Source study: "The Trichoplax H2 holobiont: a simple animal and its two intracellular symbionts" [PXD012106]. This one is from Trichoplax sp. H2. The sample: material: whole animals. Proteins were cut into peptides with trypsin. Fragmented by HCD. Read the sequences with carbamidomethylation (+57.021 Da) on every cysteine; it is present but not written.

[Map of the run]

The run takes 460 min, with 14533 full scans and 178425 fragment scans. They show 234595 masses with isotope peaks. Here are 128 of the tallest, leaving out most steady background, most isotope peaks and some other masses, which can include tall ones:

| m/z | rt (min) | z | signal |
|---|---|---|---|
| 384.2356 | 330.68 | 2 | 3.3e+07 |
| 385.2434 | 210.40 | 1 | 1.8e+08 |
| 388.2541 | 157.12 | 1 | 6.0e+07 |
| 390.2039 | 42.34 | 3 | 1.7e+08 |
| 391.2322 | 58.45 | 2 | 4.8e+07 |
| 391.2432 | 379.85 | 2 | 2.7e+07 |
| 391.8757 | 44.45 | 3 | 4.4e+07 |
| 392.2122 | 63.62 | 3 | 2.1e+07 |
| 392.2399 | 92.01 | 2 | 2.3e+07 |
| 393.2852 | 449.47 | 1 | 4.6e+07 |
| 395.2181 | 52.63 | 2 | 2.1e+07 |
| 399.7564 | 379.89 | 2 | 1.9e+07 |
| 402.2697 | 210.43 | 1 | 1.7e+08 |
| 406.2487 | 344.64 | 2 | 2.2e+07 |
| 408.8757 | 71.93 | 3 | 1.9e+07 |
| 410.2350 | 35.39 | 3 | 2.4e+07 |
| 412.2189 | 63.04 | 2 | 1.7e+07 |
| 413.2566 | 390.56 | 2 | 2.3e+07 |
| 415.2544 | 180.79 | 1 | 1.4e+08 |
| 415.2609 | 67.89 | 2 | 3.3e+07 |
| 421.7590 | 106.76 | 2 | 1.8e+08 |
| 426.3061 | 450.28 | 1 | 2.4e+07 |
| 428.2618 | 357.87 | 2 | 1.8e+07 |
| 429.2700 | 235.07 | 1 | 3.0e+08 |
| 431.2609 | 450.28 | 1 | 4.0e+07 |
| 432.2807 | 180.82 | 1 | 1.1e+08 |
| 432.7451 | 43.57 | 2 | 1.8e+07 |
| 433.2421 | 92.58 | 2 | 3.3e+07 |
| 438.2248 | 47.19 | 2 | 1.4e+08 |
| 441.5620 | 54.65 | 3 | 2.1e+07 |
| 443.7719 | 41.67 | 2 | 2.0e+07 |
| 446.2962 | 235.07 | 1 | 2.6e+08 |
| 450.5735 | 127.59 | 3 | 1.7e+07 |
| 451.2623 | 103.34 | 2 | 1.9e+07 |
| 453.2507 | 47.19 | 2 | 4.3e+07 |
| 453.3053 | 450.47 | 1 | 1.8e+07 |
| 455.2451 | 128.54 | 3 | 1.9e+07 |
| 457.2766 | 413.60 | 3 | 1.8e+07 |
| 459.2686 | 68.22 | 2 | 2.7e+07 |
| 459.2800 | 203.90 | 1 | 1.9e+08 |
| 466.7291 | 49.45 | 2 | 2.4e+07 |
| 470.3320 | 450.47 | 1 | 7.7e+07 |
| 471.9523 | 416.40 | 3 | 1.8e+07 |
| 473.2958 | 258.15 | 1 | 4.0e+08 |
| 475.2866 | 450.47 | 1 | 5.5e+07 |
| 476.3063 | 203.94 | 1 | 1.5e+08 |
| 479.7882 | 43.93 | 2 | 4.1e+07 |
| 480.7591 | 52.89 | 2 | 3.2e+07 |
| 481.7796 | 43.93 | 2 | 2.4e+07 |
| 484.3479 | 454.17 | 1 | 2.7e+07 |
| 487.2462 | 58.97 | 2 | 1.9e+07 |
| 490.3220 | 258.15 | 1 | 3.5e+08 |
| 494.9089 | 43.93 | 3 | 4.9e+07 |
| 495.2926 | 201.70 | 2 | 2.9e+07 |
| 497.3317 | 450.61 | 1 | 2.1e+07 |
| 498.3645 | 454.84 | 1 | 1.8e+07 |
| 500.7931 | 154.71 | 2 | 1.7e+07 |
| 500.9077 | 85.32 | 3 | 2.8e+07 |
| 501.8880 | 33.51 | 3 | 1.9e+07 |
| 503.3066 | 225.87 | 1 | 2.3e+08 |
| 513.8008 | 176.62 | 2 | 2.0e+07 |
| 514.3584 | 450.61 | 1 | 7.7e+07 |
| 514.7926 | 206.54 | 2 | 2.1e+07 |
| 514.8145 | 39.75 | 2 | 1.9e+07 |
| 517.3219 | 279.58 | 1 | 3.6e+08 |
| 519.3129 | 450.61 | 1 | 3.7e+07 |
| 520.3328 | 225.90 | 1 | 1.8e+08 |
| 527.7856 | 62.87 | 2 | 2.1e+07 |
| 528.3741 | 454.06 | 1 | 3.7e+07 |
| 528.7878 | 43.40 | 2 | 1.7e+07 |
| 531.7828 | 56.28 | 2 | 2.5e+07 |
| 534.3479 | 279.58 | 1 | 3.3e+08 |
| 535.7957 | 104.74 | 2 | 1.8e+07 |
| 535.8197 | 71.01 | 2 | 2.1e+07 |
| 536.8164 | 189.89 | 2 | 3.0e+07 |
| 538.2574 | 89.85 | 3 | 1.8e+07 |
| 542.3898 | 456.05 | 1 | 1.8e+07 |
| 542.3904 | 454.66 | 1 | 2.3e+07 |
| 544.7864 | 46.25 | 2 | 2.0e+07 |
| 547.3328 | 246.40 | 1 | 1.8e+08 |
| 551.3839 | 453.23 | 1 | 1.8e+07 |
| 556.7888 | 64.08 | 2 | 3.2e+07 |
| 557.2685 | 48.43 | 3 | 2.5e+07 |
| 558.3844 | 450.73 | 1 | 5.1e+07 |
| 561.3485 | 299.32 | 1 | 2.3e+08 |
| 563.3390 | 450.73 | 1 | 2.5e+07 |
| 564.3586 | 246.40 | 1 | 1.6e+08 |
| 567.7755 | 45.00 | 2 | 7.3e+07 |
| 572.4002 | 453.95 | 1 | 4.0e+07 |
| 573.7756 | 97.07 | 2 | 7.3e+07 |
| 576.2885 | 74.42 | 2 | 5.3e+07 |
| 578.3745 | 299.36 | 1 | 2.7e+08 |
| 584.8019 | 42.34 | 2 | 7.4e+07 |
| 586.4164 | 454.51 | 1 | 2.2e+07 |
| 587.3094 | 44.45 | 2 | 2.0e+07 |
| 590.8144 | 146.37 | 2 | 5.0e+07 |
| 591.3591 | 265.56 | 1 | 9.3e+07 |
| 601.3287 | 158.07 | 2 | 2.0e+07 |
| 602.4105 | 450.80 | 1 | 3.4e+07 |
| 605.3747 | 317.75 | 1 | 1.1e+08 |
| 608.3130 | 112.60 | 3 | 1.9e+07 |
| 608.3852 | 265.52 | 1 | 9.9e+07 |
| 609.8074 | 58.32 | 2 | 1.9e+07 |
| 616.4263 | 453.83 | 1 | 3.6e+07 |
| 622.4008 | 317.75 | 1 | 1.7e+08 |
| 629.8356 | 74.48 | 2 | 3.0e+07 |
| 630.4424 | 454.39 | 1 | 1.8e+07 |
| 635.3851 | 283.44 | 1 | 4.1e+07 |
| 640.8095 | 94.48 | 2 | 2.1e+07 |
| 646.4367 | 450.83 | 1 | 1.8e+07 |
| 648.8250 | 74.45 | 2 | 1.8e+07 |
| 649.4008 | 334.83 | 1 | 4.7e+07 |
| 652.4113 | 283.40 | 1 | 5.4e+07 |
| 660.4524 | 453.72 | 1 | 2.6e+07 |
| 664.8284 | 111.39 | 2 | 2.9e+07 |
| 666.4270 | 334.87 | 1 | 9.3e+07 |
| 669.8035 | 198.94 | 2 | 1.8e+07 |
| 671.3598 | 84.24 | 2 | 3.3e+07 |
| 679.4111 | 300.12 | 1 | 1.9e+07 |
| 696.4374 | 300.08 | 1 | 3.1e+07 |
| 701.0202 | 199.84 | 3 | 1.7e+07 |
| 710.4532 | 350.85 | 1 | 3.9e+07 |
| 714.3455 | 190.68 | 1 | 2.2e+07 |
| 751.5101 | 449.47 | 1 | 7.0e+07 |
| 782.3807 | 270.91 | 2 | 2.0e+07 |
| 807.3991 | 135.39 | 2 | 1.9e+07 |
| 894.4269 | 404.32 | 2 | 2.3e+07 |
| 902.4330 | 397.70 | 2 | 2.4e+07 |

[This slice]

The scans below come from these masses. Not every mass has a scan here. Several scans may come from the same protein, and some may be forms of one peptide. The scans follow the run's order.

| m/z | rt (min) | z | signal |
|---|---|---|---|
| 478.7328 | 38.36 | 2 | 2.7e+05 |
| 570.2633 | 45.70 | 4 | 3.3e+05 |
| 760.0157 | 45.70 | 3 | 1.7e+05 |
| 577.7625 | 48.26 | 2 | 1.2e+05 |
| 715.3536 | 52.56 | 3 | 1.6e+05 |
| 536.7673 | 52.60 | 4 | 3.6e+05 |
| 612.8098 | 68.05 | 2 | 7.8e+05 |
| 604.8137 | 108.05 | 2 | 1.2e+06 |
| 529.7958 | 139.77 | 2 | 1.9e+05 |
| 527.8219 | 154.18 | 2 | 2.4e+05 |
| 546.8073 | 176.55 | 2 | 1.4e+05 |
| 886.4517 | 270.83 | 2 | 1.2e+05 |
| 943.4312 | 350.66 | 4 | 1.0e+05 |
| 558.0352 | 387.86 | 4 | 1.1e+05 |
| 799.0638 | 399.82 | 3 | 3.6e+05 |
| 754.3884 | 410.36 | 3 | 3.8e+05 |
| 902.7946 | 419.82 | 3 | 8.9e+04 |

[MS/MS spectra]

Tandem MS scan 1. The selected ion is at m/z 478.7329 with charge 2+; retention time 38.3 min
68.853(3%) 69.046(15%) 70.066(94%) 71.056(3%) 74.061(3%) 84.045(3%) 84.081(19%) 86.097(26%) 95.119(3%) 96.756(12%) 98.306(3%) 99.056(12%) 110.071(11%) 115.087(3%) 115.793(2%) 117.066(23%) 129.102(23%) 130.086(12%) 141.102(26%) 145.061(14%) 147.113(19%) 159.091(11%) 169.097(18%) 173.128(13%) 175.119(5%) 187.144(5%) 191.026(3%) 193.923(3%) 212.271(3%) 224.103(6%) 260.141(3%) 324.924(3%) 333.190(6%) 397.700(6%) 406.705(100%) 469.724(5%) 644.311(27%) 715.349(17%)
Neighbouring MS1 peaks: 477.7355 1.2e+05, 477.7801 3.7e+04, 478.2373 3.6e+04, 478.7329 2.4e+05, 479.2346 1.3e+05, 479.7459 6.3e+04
Matched peaks: 70.066 immonium P, 84.081 immonium K-NH3, 110.071 immonium H, 117.066 a(2)+, 129.102 y(1)-H2O+, 130.086 y(1)-NH3+, 141.102 internal PA-CO, 145.061 b(2)+, 147.113 y(1)+, 159.091 immonium W, 169.097 internal PA, 224.103 b(3)-H2O+, 333.190 y(2)+, 397.700 y(7)-H2O++, 406.705 y(7)++, 469.724 precursor-H2O++, 644.311 y(5)+, 715.349 y(6)+
Top hit: GSPASSHWK (almost certain)
Protein: Succinate dehydrogenase [ubiquinone] cytochrome b small subunit (TRIADDRAFT_55207, B3RU98, Trichoplax adhaerens)

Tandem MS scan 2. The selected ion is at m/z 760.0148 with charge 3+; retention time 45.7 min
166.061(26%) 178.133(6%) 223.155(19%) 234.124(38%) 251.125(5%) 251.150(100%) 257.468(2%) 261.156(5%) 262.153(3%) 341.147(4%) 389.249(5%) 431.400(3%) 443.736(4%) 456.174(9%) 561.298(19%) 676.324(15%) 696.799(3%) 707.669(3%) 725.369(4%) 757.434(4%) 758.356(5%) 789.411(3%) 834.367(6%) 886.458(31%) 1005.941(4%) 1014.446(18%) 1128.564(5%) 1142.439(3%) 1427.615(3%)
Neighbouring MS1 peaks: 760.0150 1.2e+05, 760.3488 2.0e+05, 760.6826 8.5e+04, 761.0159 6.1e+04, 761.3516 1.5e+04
Matched peaks: 223.155 a(2)+, 251.150 b(2)+, 261.156 y(2)+, 341.147 internal PDQ, 389.249 y(3)+, 443.736 y(8)++, 456.174 internal PDQD, 561.298 y(5)+, 676.324 y(6)+, 696.799 b(13)++, 758.356 y(14)++, 789.411 y(7)+, 834.367 b(8)+, 886.458 y(8)+, 1005.941 y(19)-NH3++, 1014.446 y(19)++, 1128.564 y(10)+, 1427.615 y(13)-NH3+
Top hit: LHPDQDGANSDNQPIDGDKNK (almost certain)
Protein: PDZ domain-containing protein (TRIADDRAFT_13274, B3RY40, Trichoplax adhaerens)

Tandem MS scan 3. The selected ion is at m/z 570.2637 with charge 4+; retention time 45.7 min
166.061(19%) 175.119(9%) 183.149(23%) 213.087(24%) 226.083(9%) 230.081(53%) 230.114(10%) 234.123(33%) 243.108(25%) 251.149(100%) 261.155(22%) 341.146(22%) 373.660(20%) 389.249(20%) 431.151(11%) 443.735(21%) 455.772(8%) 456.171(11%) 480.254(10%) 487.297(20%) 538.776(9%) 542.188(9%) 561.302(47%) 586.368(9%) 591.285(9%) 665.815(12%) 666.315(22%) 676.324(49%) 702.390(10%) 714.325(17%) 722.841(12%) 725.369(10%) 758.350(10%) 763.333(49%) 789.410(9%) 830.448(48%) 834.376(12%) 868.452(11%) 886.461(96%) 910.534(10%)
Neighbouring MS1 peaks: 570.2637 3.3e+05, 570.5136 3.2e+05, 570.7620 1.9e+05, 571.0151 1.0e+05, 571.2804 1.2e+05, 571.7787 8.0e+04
Same neutral mass as scan 2, at another charge and at about the same time. Recurring here: that scan's y(2)+, y(3)+, y(5)+, y(6)+, y(7)+, y(8)+, y(8)++ and y(14)++.
Matched peaks: 213.087 internal PD, 243.108 internal NQ, 251.149 b(2)+, 261.155 y(2)+, 341.146 internal PDQ, 373.660 b(7)-NH3++, 389.249 y(3)+, 431.151 internal NSDN, 443.735 y(8)++, 456.171 internal PDQD, 561.302 y(5)+, 591.285 b(5)+, 665.815 y(12)++, 676.324 y(6)+, 714.325 y(13)-NH3++, 722.841 y(13)++, 758.350 y(14)++, 763.333 b(7)+, 789.410 y(7)+, 834.376 b(8)+, 868.452 y(8)-H2O+, 886.461 y(8)+
Top hit: LHPDQDGANSDNQPIDGDKNK (almost certain)
Protein: PDZ domain-containing protein (TRIADDRAFT_13274, B3RY40, Trichoplax adhaerens)

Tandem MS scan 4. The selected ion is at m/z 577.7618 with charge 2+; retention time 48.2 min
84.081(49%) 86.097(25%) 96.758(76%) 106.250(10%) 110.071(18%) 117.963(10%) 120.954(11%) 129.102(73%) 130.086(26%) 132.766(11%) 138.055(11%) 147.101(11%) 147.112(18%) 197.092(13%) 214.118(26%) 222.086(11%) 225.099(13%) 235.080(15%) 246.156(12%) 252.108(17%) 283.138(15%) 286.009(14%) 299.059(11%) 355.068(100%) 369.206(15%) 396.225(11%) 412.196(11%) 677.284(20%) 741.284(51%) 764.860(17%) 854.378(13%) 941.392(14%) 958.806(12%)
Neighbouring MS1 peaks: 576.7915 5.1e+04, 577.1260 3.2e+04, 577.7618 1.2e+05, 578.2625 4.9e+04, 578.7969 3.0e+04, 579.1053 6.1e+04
Matched peaks: 84.081 immonium K-NH3, 86.097 immonium L/I, 129.102 y(1)-H2O+, 130.086 y(1)-NH3+, 147.112 y(1)+, 197.092 b(2)-NH3+, 214.118 b(2)+, 283.138 b(3)-H2O+, 396.225 b(4)-H2O+, 677.284 y(6)-CH4SO+, 741.284 y(6)+, 854.378 y(7)+, 941.392 y(8)+
Top hit: VNSIAM[Oxidation]DTCK (highly likely)
Protein: C-CAP/cofactor C-like domain-containing protein (TRIADDRAFT_63338, B3S128, Trichoplax adhaerens)

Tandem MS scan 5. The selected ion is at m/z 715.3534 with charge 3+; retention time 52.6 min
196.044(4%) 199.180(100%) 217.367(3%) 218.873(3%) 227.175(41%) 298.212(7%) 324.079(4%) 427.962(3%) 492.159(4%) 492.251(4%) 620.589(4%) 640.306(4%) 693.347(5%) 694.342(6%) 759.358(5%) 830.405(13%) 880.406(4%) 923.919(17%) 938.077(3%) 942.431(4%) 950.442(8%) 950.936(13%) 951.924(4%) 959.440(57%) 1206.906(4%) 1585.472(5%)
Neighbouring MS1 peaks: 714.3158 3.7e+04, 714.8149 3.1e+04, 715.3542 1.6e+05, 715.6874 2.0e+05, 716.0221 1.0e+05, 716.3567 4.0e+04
Matched peaks: 199.180 a(2)+, 227.175 b(2)+, 298.212 b(3)+, 693.347 y(6)+, 694.342 y(12)++, 830.405 y(7)+, 880.406 y(15)++, 923.919 y(16)++, 950.442 y(17)-H2O++, 950.936 y(17)-NH3++, 959.440 b(9)+
Top hit: LIASNEESDNKIHTTEQSK (highly likely)
Protein: Transcription elongation regulator 1 (TRIADDRAFT_10795, B3S3I9, Trichoplax adhaerens)

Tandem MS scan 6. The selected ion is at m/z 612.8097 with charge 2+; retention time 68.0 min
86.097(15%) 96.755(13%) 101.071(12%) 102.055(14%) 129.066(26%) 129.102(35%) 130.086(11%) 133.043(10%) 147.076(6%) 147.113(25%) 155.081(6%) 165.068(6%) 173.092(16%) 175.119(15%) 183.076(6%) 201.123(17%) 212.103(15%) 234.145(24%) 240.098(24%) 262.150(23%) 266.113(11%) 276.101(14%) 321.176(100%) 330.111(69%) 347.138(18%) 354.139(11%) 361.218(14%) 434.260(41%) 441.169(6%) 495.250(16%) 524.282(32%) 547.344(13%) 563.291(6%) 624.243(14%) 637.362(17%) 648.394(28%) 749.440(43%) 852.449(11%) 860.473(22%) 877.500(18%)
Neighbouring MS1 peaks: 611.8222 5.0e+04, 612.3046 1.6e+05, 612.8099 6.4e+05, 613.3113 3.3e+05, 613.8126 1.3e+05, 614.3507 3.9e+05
Matched peaks: 86.097 immonium L/I, 101.071 immonium Q, 102.055 a(1)+, 129.102 y(1)-H2O+, 130.086 y(1)-NH3+, 147.113 y(1)+, 173.092 a(2)+, 183.076 b(2)-H2O+, 201.123 internal IS, 234.145 y(2)+, 276.101 internal M[Oxidation]Q, 321.176 y(3)+, 330.111 b(3)-H2O+, 347.138 internal AM[Oxidation]Q, 434.260 y(4)+, 547.344 y(5)+, 648.394 y(6)+, 749.440 y(7)+, 860.473 y(8)-NH3+, 877.500 y(8)+
Top hit: EAM[Oxidation]QTTIISSK (almost certain)
Protein: C-CAP/cofactor C-like domain-containing protein (TRIADDRAFT_63338, B3S128, Trichoplax adhaerens)

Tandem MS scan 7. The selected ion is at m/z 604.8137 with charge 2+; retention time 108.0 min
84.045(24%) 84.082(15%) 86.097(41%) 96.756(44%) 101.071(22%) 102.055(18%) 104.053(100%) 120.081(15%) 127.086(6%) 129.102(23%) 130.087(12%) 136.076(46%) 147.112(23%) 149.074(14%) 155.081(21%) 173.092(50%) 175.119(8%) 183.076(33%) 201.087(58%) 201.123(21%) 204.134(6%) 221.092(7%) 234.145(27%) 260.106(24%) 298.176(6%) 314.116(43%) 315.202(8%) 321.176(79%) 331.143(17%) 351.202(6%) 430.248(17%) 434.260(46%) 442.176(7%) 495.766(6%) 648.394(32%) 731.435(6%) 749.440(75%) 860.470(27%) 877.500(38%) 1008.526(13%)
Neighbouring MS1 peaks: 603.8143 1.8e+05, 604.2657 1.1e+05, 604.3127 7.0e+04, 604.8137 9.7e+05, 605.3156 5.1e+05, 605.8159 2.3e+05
Relative to scan 6, the neutral mass is about 15.99 Da lighter. Shared peaks include scan 6's y(1)+, y(2)+, y(3)+, y(4)+, y(6)+, y(7)+ and y(8)+.
Matched peaks: 84.045 immonium E-H2O, 84.082 immonium K-NH3, 86.097 immonium L/I, 101.071 immonium Q, 102.055 a(1)+, 104.053 immonium M, 129.102 y(1)-H2O+, 130.087 y(1)-NH3+, 147.112 y(1)+, 173.092 a(2)+, 183.076 b(2)-H2O+, 201.087 b(2)+, 201.123 internal IS, 234.145 y(2)+, 260.106 internal MQ, 314.116 b(3)-H2O+, 321.176 y(3)+, 331.143 internal AMQ, 430.248 y(8)-H2O++, 434.260 y(4)+, 442.176 b(4)-H2O+, 495.766 y(9)-H2O++, 648.394 y(6)+, 731.435 y(7)-H2O+, 749.440 y(7)+, 860.470 y(8)-NH3+, 877.500 y(8)+
Top hit: EAMQTTIISSK (almost certain)
Protein: C-CAP/cofactor C-like domain-containing protein (TRIADDRAFT_63338, B3S128, Trichoplax adhaerens)

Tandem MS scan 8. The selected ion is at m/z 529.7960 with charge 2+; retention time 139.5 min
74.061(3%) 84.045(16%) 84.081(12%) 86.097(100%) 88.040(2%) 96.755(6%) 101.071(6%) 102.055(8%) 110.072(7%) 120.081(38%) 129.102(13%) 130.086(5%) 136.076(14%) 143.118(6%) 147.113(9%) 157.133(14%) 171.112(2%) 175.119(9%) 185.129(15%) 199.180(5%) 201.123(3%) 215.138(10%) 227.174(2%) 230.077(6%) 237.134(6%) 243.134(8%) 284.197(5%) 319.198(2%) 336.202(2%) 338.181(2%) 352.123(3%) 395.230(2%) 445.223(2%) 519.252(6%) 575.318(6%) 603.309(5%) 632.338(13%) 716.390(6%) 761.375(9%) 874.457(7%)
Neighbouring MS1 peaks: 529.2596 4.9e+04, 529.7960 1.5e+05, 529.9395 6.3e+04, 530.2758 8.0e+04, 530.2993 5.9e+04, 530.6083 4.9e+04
Matched peaks: 84.045 immonium E-H2O, 86.097 immonium L/I, 101.071 immonium Q, 102.055 immonium E, 157.133 a(2)+, 175.119 y(1)+, 185.129 b(2)+, 215.138 internal LE-CO, 243.134 internal LE, 519.252 y(4)+, 632.338 y(5)+, 761.375 y(6)+, 874.457 y(7)+
Top hit: LALEIEQSR (almost certain)
Protein: PDZ domain-containing protein (TRIADDRAFT_13274, B3RY40, Trichoplax adhaerens)

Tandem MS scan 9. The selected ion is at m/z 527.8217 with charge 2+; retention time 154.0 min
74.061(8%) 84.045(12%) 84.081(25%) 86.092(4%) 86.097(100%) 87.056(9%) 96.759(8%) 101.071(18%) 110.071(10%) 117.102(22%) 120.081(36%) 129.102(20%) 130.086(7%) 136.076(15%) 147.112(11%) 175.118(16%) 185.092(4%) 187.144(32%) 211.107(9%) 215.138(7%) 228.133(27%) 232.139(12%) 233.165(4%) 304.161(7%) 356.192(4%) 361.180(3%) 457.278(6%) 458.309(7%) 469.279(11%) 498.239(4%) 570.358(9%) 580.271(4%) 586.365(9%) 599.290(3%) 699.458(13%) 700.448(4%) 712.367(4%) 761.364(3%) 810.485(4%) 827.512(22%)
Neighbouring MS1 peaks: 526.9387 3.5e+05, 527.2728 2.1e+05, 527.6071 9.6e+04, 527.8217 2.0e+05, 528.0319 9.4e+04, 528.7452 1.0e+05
Matched peaks: 84.045 immonium Q-NH3, 86.097 immonium L/I, 101.071 immonium Q, 175.118 y(1)+, 211.107 b(2)-NH3+, 228.133 b(2)+, 232.139 y(2)+, 356.192 b(3)+, 458.309 y(4)+, 469.279 b(4)+, 586.365 y(5)+, 699.458 y(6)+, 810.485 y(7)-NH3+, 827.512 y(7)+
Top hit: VQQLQLLGR (almost certain)
Protein: PDZ domain-containing protein (TRIADDRAFT_13274, B3RY40, Trichoplax adhaerens)

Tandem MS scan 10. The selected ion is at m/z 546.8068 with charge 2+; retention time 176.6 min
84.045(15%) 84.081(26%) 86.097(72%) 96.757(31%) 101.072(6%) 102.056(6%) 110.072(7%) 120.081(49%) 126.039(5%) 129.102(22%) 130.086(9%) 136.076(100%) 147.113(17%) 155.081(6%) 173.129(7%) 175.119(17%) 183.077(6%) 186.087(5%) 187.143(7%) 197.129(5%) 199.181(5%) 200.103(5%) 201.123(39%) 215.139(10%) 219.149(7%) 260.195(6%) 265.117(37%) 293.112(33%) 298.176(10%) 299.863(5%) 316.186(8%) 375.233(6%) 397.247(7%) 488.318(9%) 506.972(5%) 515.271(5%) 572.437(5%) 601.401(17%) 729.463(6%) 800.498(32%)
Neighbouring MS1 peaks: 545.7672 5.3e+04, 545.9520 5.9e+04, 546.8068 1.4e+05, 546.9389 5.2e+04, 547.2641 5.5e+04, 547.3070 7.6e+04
Matched peaks: 84.045 immonium E-H2O, 86.097 immonium L/I, 101.072 immonium Q, 102.056 immonium E, 136.076 immonium Y, 173.129 internal IS-CO, 175.119 y(1)+, 200.103 internal AQ, 201.123 internal IS, 265.117 a(2)+, 293.112 b(2)+, 375.233 y(3)+, 488.318 y(4)+, 601.401 y(5)+, 729.463 y(6)+, 800.498 y(7)+
Top hit: YEAQLISLR (almost certain)
Protein: PDZ domain-containing protein (TRIADDRAFT_13274, B3RY40, Trichoplax adhaerens)

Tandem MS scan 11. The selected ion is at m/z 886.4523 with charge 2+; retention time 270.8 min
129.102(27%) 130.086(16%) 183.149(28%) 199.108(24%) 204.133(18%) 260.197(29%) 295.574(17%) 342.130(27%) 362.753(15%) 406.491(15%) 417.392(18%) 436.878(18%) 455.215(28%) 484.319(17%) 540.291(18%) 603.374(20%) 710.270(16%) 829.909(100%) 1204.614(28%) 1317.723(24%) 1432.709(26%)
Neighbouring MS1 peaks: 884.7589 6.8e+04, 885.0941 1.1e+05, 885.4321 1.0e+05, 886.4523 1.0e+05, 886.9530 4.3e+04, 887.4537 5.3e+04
Matched peaks: 129.102 y(1)-H2O+, 130.086 y(1)-NH3+, 183.149 a(2)+, 260.197 y(2)+, 342.130 internal PED, 455.215 b(4)+, 484.319 y(4)-H2O+, 603.374 y(5)+, 829.909 y(15)++, 1204.614 y(11)+, 1432.709 y(13)+
Top hit: IPEDLGDNTDVTELLK (highly likely)
Protein: Transcription elongation regulator 1 (TRIADDRAFT_10795, B3S3I9, Trichoplax adhaerens)

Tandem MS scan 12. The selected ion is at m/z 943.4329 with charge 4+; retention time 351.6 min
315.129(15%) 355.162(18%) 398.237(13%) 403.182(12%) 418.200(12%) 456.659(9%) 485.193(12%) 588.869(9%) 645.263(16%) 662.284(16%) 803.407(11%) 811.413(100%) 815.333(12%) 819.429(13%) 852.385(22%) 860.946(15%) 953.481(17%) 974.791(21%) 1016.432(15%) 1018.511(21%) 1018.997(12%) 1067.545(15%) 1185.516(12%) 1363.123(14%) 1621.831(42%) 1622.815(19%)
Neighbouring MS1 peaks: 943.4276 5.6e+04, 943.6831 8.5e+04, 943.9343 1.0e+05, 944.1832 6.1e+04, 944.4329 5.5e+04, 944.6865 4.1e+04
Matched peaks: 315.129 internal ENA, 355.162 internal PEQ, 645.263 b(6)-NH3+, 662.284 b(6)+, 811.413 y(13)++, 819.429 y(6)+, 860.946 y(14)++, 953.481 y(16)++, 1067.545 y(18)++, 1621.831 y(13)+
Top hit: SSEMNISTPTGNDGDMVENAVPEQFTTVWDDKKK (about even)
Protein: C-CAP/cofactor C-like domain-containing protein (TRIADDRAFT_63338, B3S128, Trichoplax adhaerens), if the peptide is right

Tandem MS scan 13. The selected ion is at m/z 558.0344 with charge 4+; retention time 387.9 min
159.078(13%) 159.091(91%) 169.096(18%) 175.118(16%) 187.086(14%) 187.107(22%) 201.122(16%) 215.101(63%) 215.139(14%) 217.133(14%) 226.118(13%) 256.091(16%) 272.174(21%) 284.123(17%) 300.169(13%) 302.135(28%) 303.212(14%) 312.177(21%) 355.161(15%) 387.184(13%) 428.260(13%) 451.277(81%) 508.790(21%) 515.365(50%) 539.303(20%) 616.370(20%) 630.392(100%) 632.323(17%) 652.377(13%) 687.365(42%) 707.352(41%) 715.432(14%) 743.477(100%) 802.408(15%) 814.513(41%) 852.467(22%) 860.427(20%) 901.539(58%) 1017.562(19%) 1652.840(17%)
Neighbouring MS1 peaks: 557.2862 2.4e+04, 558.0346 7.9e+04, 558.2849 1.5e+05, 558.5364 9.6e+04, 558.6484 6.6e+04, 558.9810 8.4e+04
Matched peaks: 159.091 immonium W, 175.118 y(1)+, 312.177 y(2)+, 539.303 y(4)+, 707.352 b(7)+, 852.467 y(7)+
Top hit: GAQHEALWNQLEAEINLHR (highly likely)
Protein: PDZ domain-containing protein (TRIADDRAFT_13274, B3RY40, Trichoplax adhaerens)

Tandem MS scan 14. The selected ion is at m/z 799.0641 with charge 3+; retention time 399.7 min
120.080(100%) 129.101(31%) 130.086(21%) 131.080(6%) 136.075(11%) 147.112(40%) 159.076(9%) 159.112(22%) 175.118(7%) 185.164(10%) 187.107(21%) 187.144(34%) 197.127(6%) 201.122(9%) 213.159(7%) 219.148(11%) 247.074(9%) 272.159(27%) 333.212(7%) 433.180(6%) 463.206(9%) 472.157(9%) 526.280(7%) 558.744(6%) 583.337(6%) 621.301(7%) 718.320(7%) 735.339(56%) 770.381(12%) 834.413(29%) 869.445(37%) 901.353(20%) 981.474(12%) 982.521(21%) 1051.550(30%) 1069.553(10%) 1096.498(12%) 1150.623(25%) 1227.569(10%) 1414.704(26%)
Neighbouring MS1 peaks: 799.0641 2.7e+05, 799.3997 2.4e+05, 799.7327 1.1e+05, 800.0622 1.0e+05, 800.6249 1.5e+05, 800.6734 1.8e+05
Matched peaks: 120.080 immonium F, 129.101 y(1)-H2O+, 130.086 y(1)-NH3+, 131.080 a(2)+, 147.112 y(1)+, 159.076 b(2)+, 159.112 internal SV-CO, 185.164 internal IV-CO, 187.107 internal SV, 201.122 internal IS, 213.159 internal IV, 247.074 internal MD, 272.159 b(3)+, 333.212 y(3)+, 526.280 b(10)-H2O++, 621.301 y(5)+, 718.320 y(6)-NH3+, 735.339 y(6)+, 770.381 b(7)+, 834.413 y(7)+, 869.445 b(8)+, 981.474 y(8)+, 982.521 b(9)+, 1051.550 b(10)-H2O+, 1069.553 b(10)+, 1096.498 y(9)+, 1150.623 b(11)-H2O+, 1414.704 b(13)+
Top hit: SAIVFDHVISVMDFVNCQSVK (almost certain)
Protein: C-CAP/cofactor C-like domain-containing protein (TRIADDRAFT_63338, B3S128, Trichoplax adhaerens)

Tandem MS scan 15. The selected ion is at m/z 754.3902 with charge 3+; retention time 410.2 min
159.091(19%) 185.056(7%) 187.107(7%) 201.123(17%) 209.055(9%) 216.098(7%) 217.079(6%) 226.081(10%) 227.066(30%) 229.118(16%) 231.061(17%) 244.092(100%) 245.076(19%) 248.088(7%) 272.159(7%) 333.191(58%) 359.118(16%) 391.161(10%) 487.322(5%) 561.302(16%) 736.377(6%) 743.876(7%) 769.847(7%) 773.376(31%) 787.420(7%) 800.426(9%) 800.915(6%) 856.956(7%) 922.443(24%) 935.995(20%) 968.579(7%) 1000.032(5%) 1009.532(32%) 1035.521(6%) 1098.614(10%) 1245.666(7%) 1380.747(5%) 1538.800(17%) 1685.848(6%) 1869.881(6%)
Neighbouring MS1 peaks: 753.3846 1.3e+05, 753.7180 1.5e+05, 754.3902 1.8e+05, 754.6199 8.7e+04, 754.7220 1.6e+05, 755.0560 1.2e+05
Matched peaks: 159.091 immonium W, 201.123 internal DL-CO, 216.098 a(2)+, 217.079 internal TD, 226.081 b(2)-H2O+, 227.066 b(2)-NH3+, 229.118 internal DL, 244.092 b(2)+, 272.159 internal SAL, 333.191 y(2)+, 391.161 b(3)+, 561.302 y(4)+, 736.377 b(13)-NH3++, 743.876 y(12)++, 773.376 y(6)+, 800.426 y(13)++, 856.956 y(14)++, 935.995 y(16)++, 1009.532 y(17)++
Top hit: DQFSALLTDLIRDPDLDWK (highly likely)
Protein: Transcription elongation regulator 1 (TRIADDRAFT_10795, B3S3I9, Trichoplax adhaerens)

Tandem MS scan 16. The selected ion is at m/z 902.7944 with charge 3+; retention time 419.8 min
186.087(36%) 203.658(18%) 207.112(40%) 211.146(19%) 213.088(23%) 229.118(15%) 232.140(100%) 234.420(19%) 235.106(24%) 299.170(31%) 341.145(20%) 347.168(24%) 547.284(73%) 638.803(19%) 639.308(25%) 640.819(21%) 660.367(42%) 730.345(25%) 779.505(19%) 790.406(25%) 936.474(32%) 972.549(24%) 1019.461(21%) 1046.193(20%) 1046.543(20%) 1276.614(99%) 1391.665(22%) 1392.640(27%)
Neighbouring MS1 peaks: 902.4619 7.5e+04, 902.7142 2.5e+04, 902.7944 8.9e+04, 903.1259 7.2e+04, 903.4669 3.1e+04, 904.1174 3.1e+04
Matched peaks: 186.087 internal GQ, 207.112 a(2)+, 213.088 internal DP, 229.118 internal DL, 232.140 y(2)+, 235.106 b(2)+, 299.170 internal LGQ, 341.145 internal PDQ, 347.168 y(3)+, 547.284 y(5)+, 638.803 y(11)++, 639.308 y(11)++ isotope, 660.367 y(6)+, 730.345 internal PDQFEL, 790.406 b(7)+, 936.474 y(8)+, 1046.543 y(9)-H2O+, 1276.614 y(11)+, 1391.665 y(12)+
Top hit: SFVDLDLLLGQIDPDQFELTVDGR with an M+1 precursor (highly likely)
Protein: PDZ domain-containing protein (TRIADDRAFT_13274, B3RY40, Trichoplax adhaerens)

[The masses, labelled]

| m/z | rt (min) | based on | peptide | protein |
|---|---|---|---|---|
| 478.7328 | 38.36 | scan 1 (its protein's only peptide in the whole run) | GSPASSHWK | Succinate dehydrogenase [ubiquinone] cytochrome b small subunit (B3RU98) (rests on one peptide) |
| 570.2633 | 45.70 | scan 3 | LHPDQDGANSDNQPIDGDKNK | PDZ domain-containing protein (B3RY40) |
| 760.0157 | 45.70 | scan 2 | LHPDQDGANSDNQPIDGDKNK | PDZ domain-containing protein (B3RY40) |
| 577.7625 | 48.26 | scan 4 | VNSIAM[Oxidation]DTCK | C-CAP/cofactor C-like domain-containing protein (B3S128) |
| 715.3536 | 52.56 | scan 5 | LIASNEESDNKIHTTEQSK | Transcription elongation regulator 1 (B3S3I9) |
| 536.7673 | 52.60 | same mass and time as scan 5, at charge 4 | LIASNEESDNKIHTTEQSK | Transcription elongation regulator 1 (B3S3I9) |
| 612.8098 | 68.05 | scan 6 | EAM[Oxidation]QTTIISSK | C-CAP/cofactor C-like domain-containing protein (B3S128) |
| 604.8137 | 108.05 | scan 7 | EAMQTTIISSK | C-CAP/cofactor C-like domain-containing protein (B3S128) |
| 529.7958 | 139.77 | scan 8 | LALEIEQSR | PDZ domain-containing protein (B3RY40) |
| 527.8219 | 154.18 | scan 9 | VQQLQLLGR | PDZ domain-containing protein (B3RY40) |
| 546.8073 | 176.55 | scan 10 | YEAQLISLR | PDZ domain-containing protein (B3RY40) |
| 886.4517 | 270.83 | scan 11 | IPEDLGDNTDVTELLK | Transcription elongation regulator 1 (B3S3I9) |
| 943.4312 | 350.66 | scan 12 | SSEMNISTPTGNDGDMVENAVPEQFTTVWDDKKK (uncertain) | C-CAP/cofactor C-like domain-containing protein (B3S128), if the peptide is right |
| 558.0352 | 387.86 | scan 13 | GAQHEALWNQLEAEINLHR | PDZ domain-containing protein (B3RY40) |
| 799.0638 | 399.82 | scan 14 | SAIVFDHVISVMDFVNCQSVK | C-CAP/cofactor C-like domain-containing protein (B3S128) |
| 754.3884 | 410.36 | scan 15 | DQFSALLTDLIRDPDLDWK | Transcription elongation regulator 1 (B3S3I9) |
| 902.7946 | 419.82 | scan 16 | SFVDLDLLLGQIDPDQFELTVDGR with an M+1 precursor | PDZ domain-containing protein (B3RY40) |

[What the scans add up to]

- Scans 2, 3, 8, 9, 10, 13 and 16: 6 peptides of PDZ domain-containing protein (TRIADDRAFT_13274, B3RY40, Trichoplax adhaerens). These scans cover residues 18-41, 68-76, 100-120, 123-131, 183-191 and 195-213 of its 352 residues.
- Scans 4, 6, 7 and 14: 3 peptides of C-CAP/cofactor C-like domain-containing protein (TRIADDRAFT_63338, B3S128, Trichoplax adhaerens). These scans cover residues 330-339, 341-361 and 386-396 of its 441 residues. Scan 12 may belong here too.
- Scans 5, 11 and 15: 3 peptides of Transcription elongation regulator 1 (TRIADDRAFT_10795, B3S3I9, Trichoplax adhaerens). These scans cover residues 60-78, 120-135 and 449-467 of its 642 residues.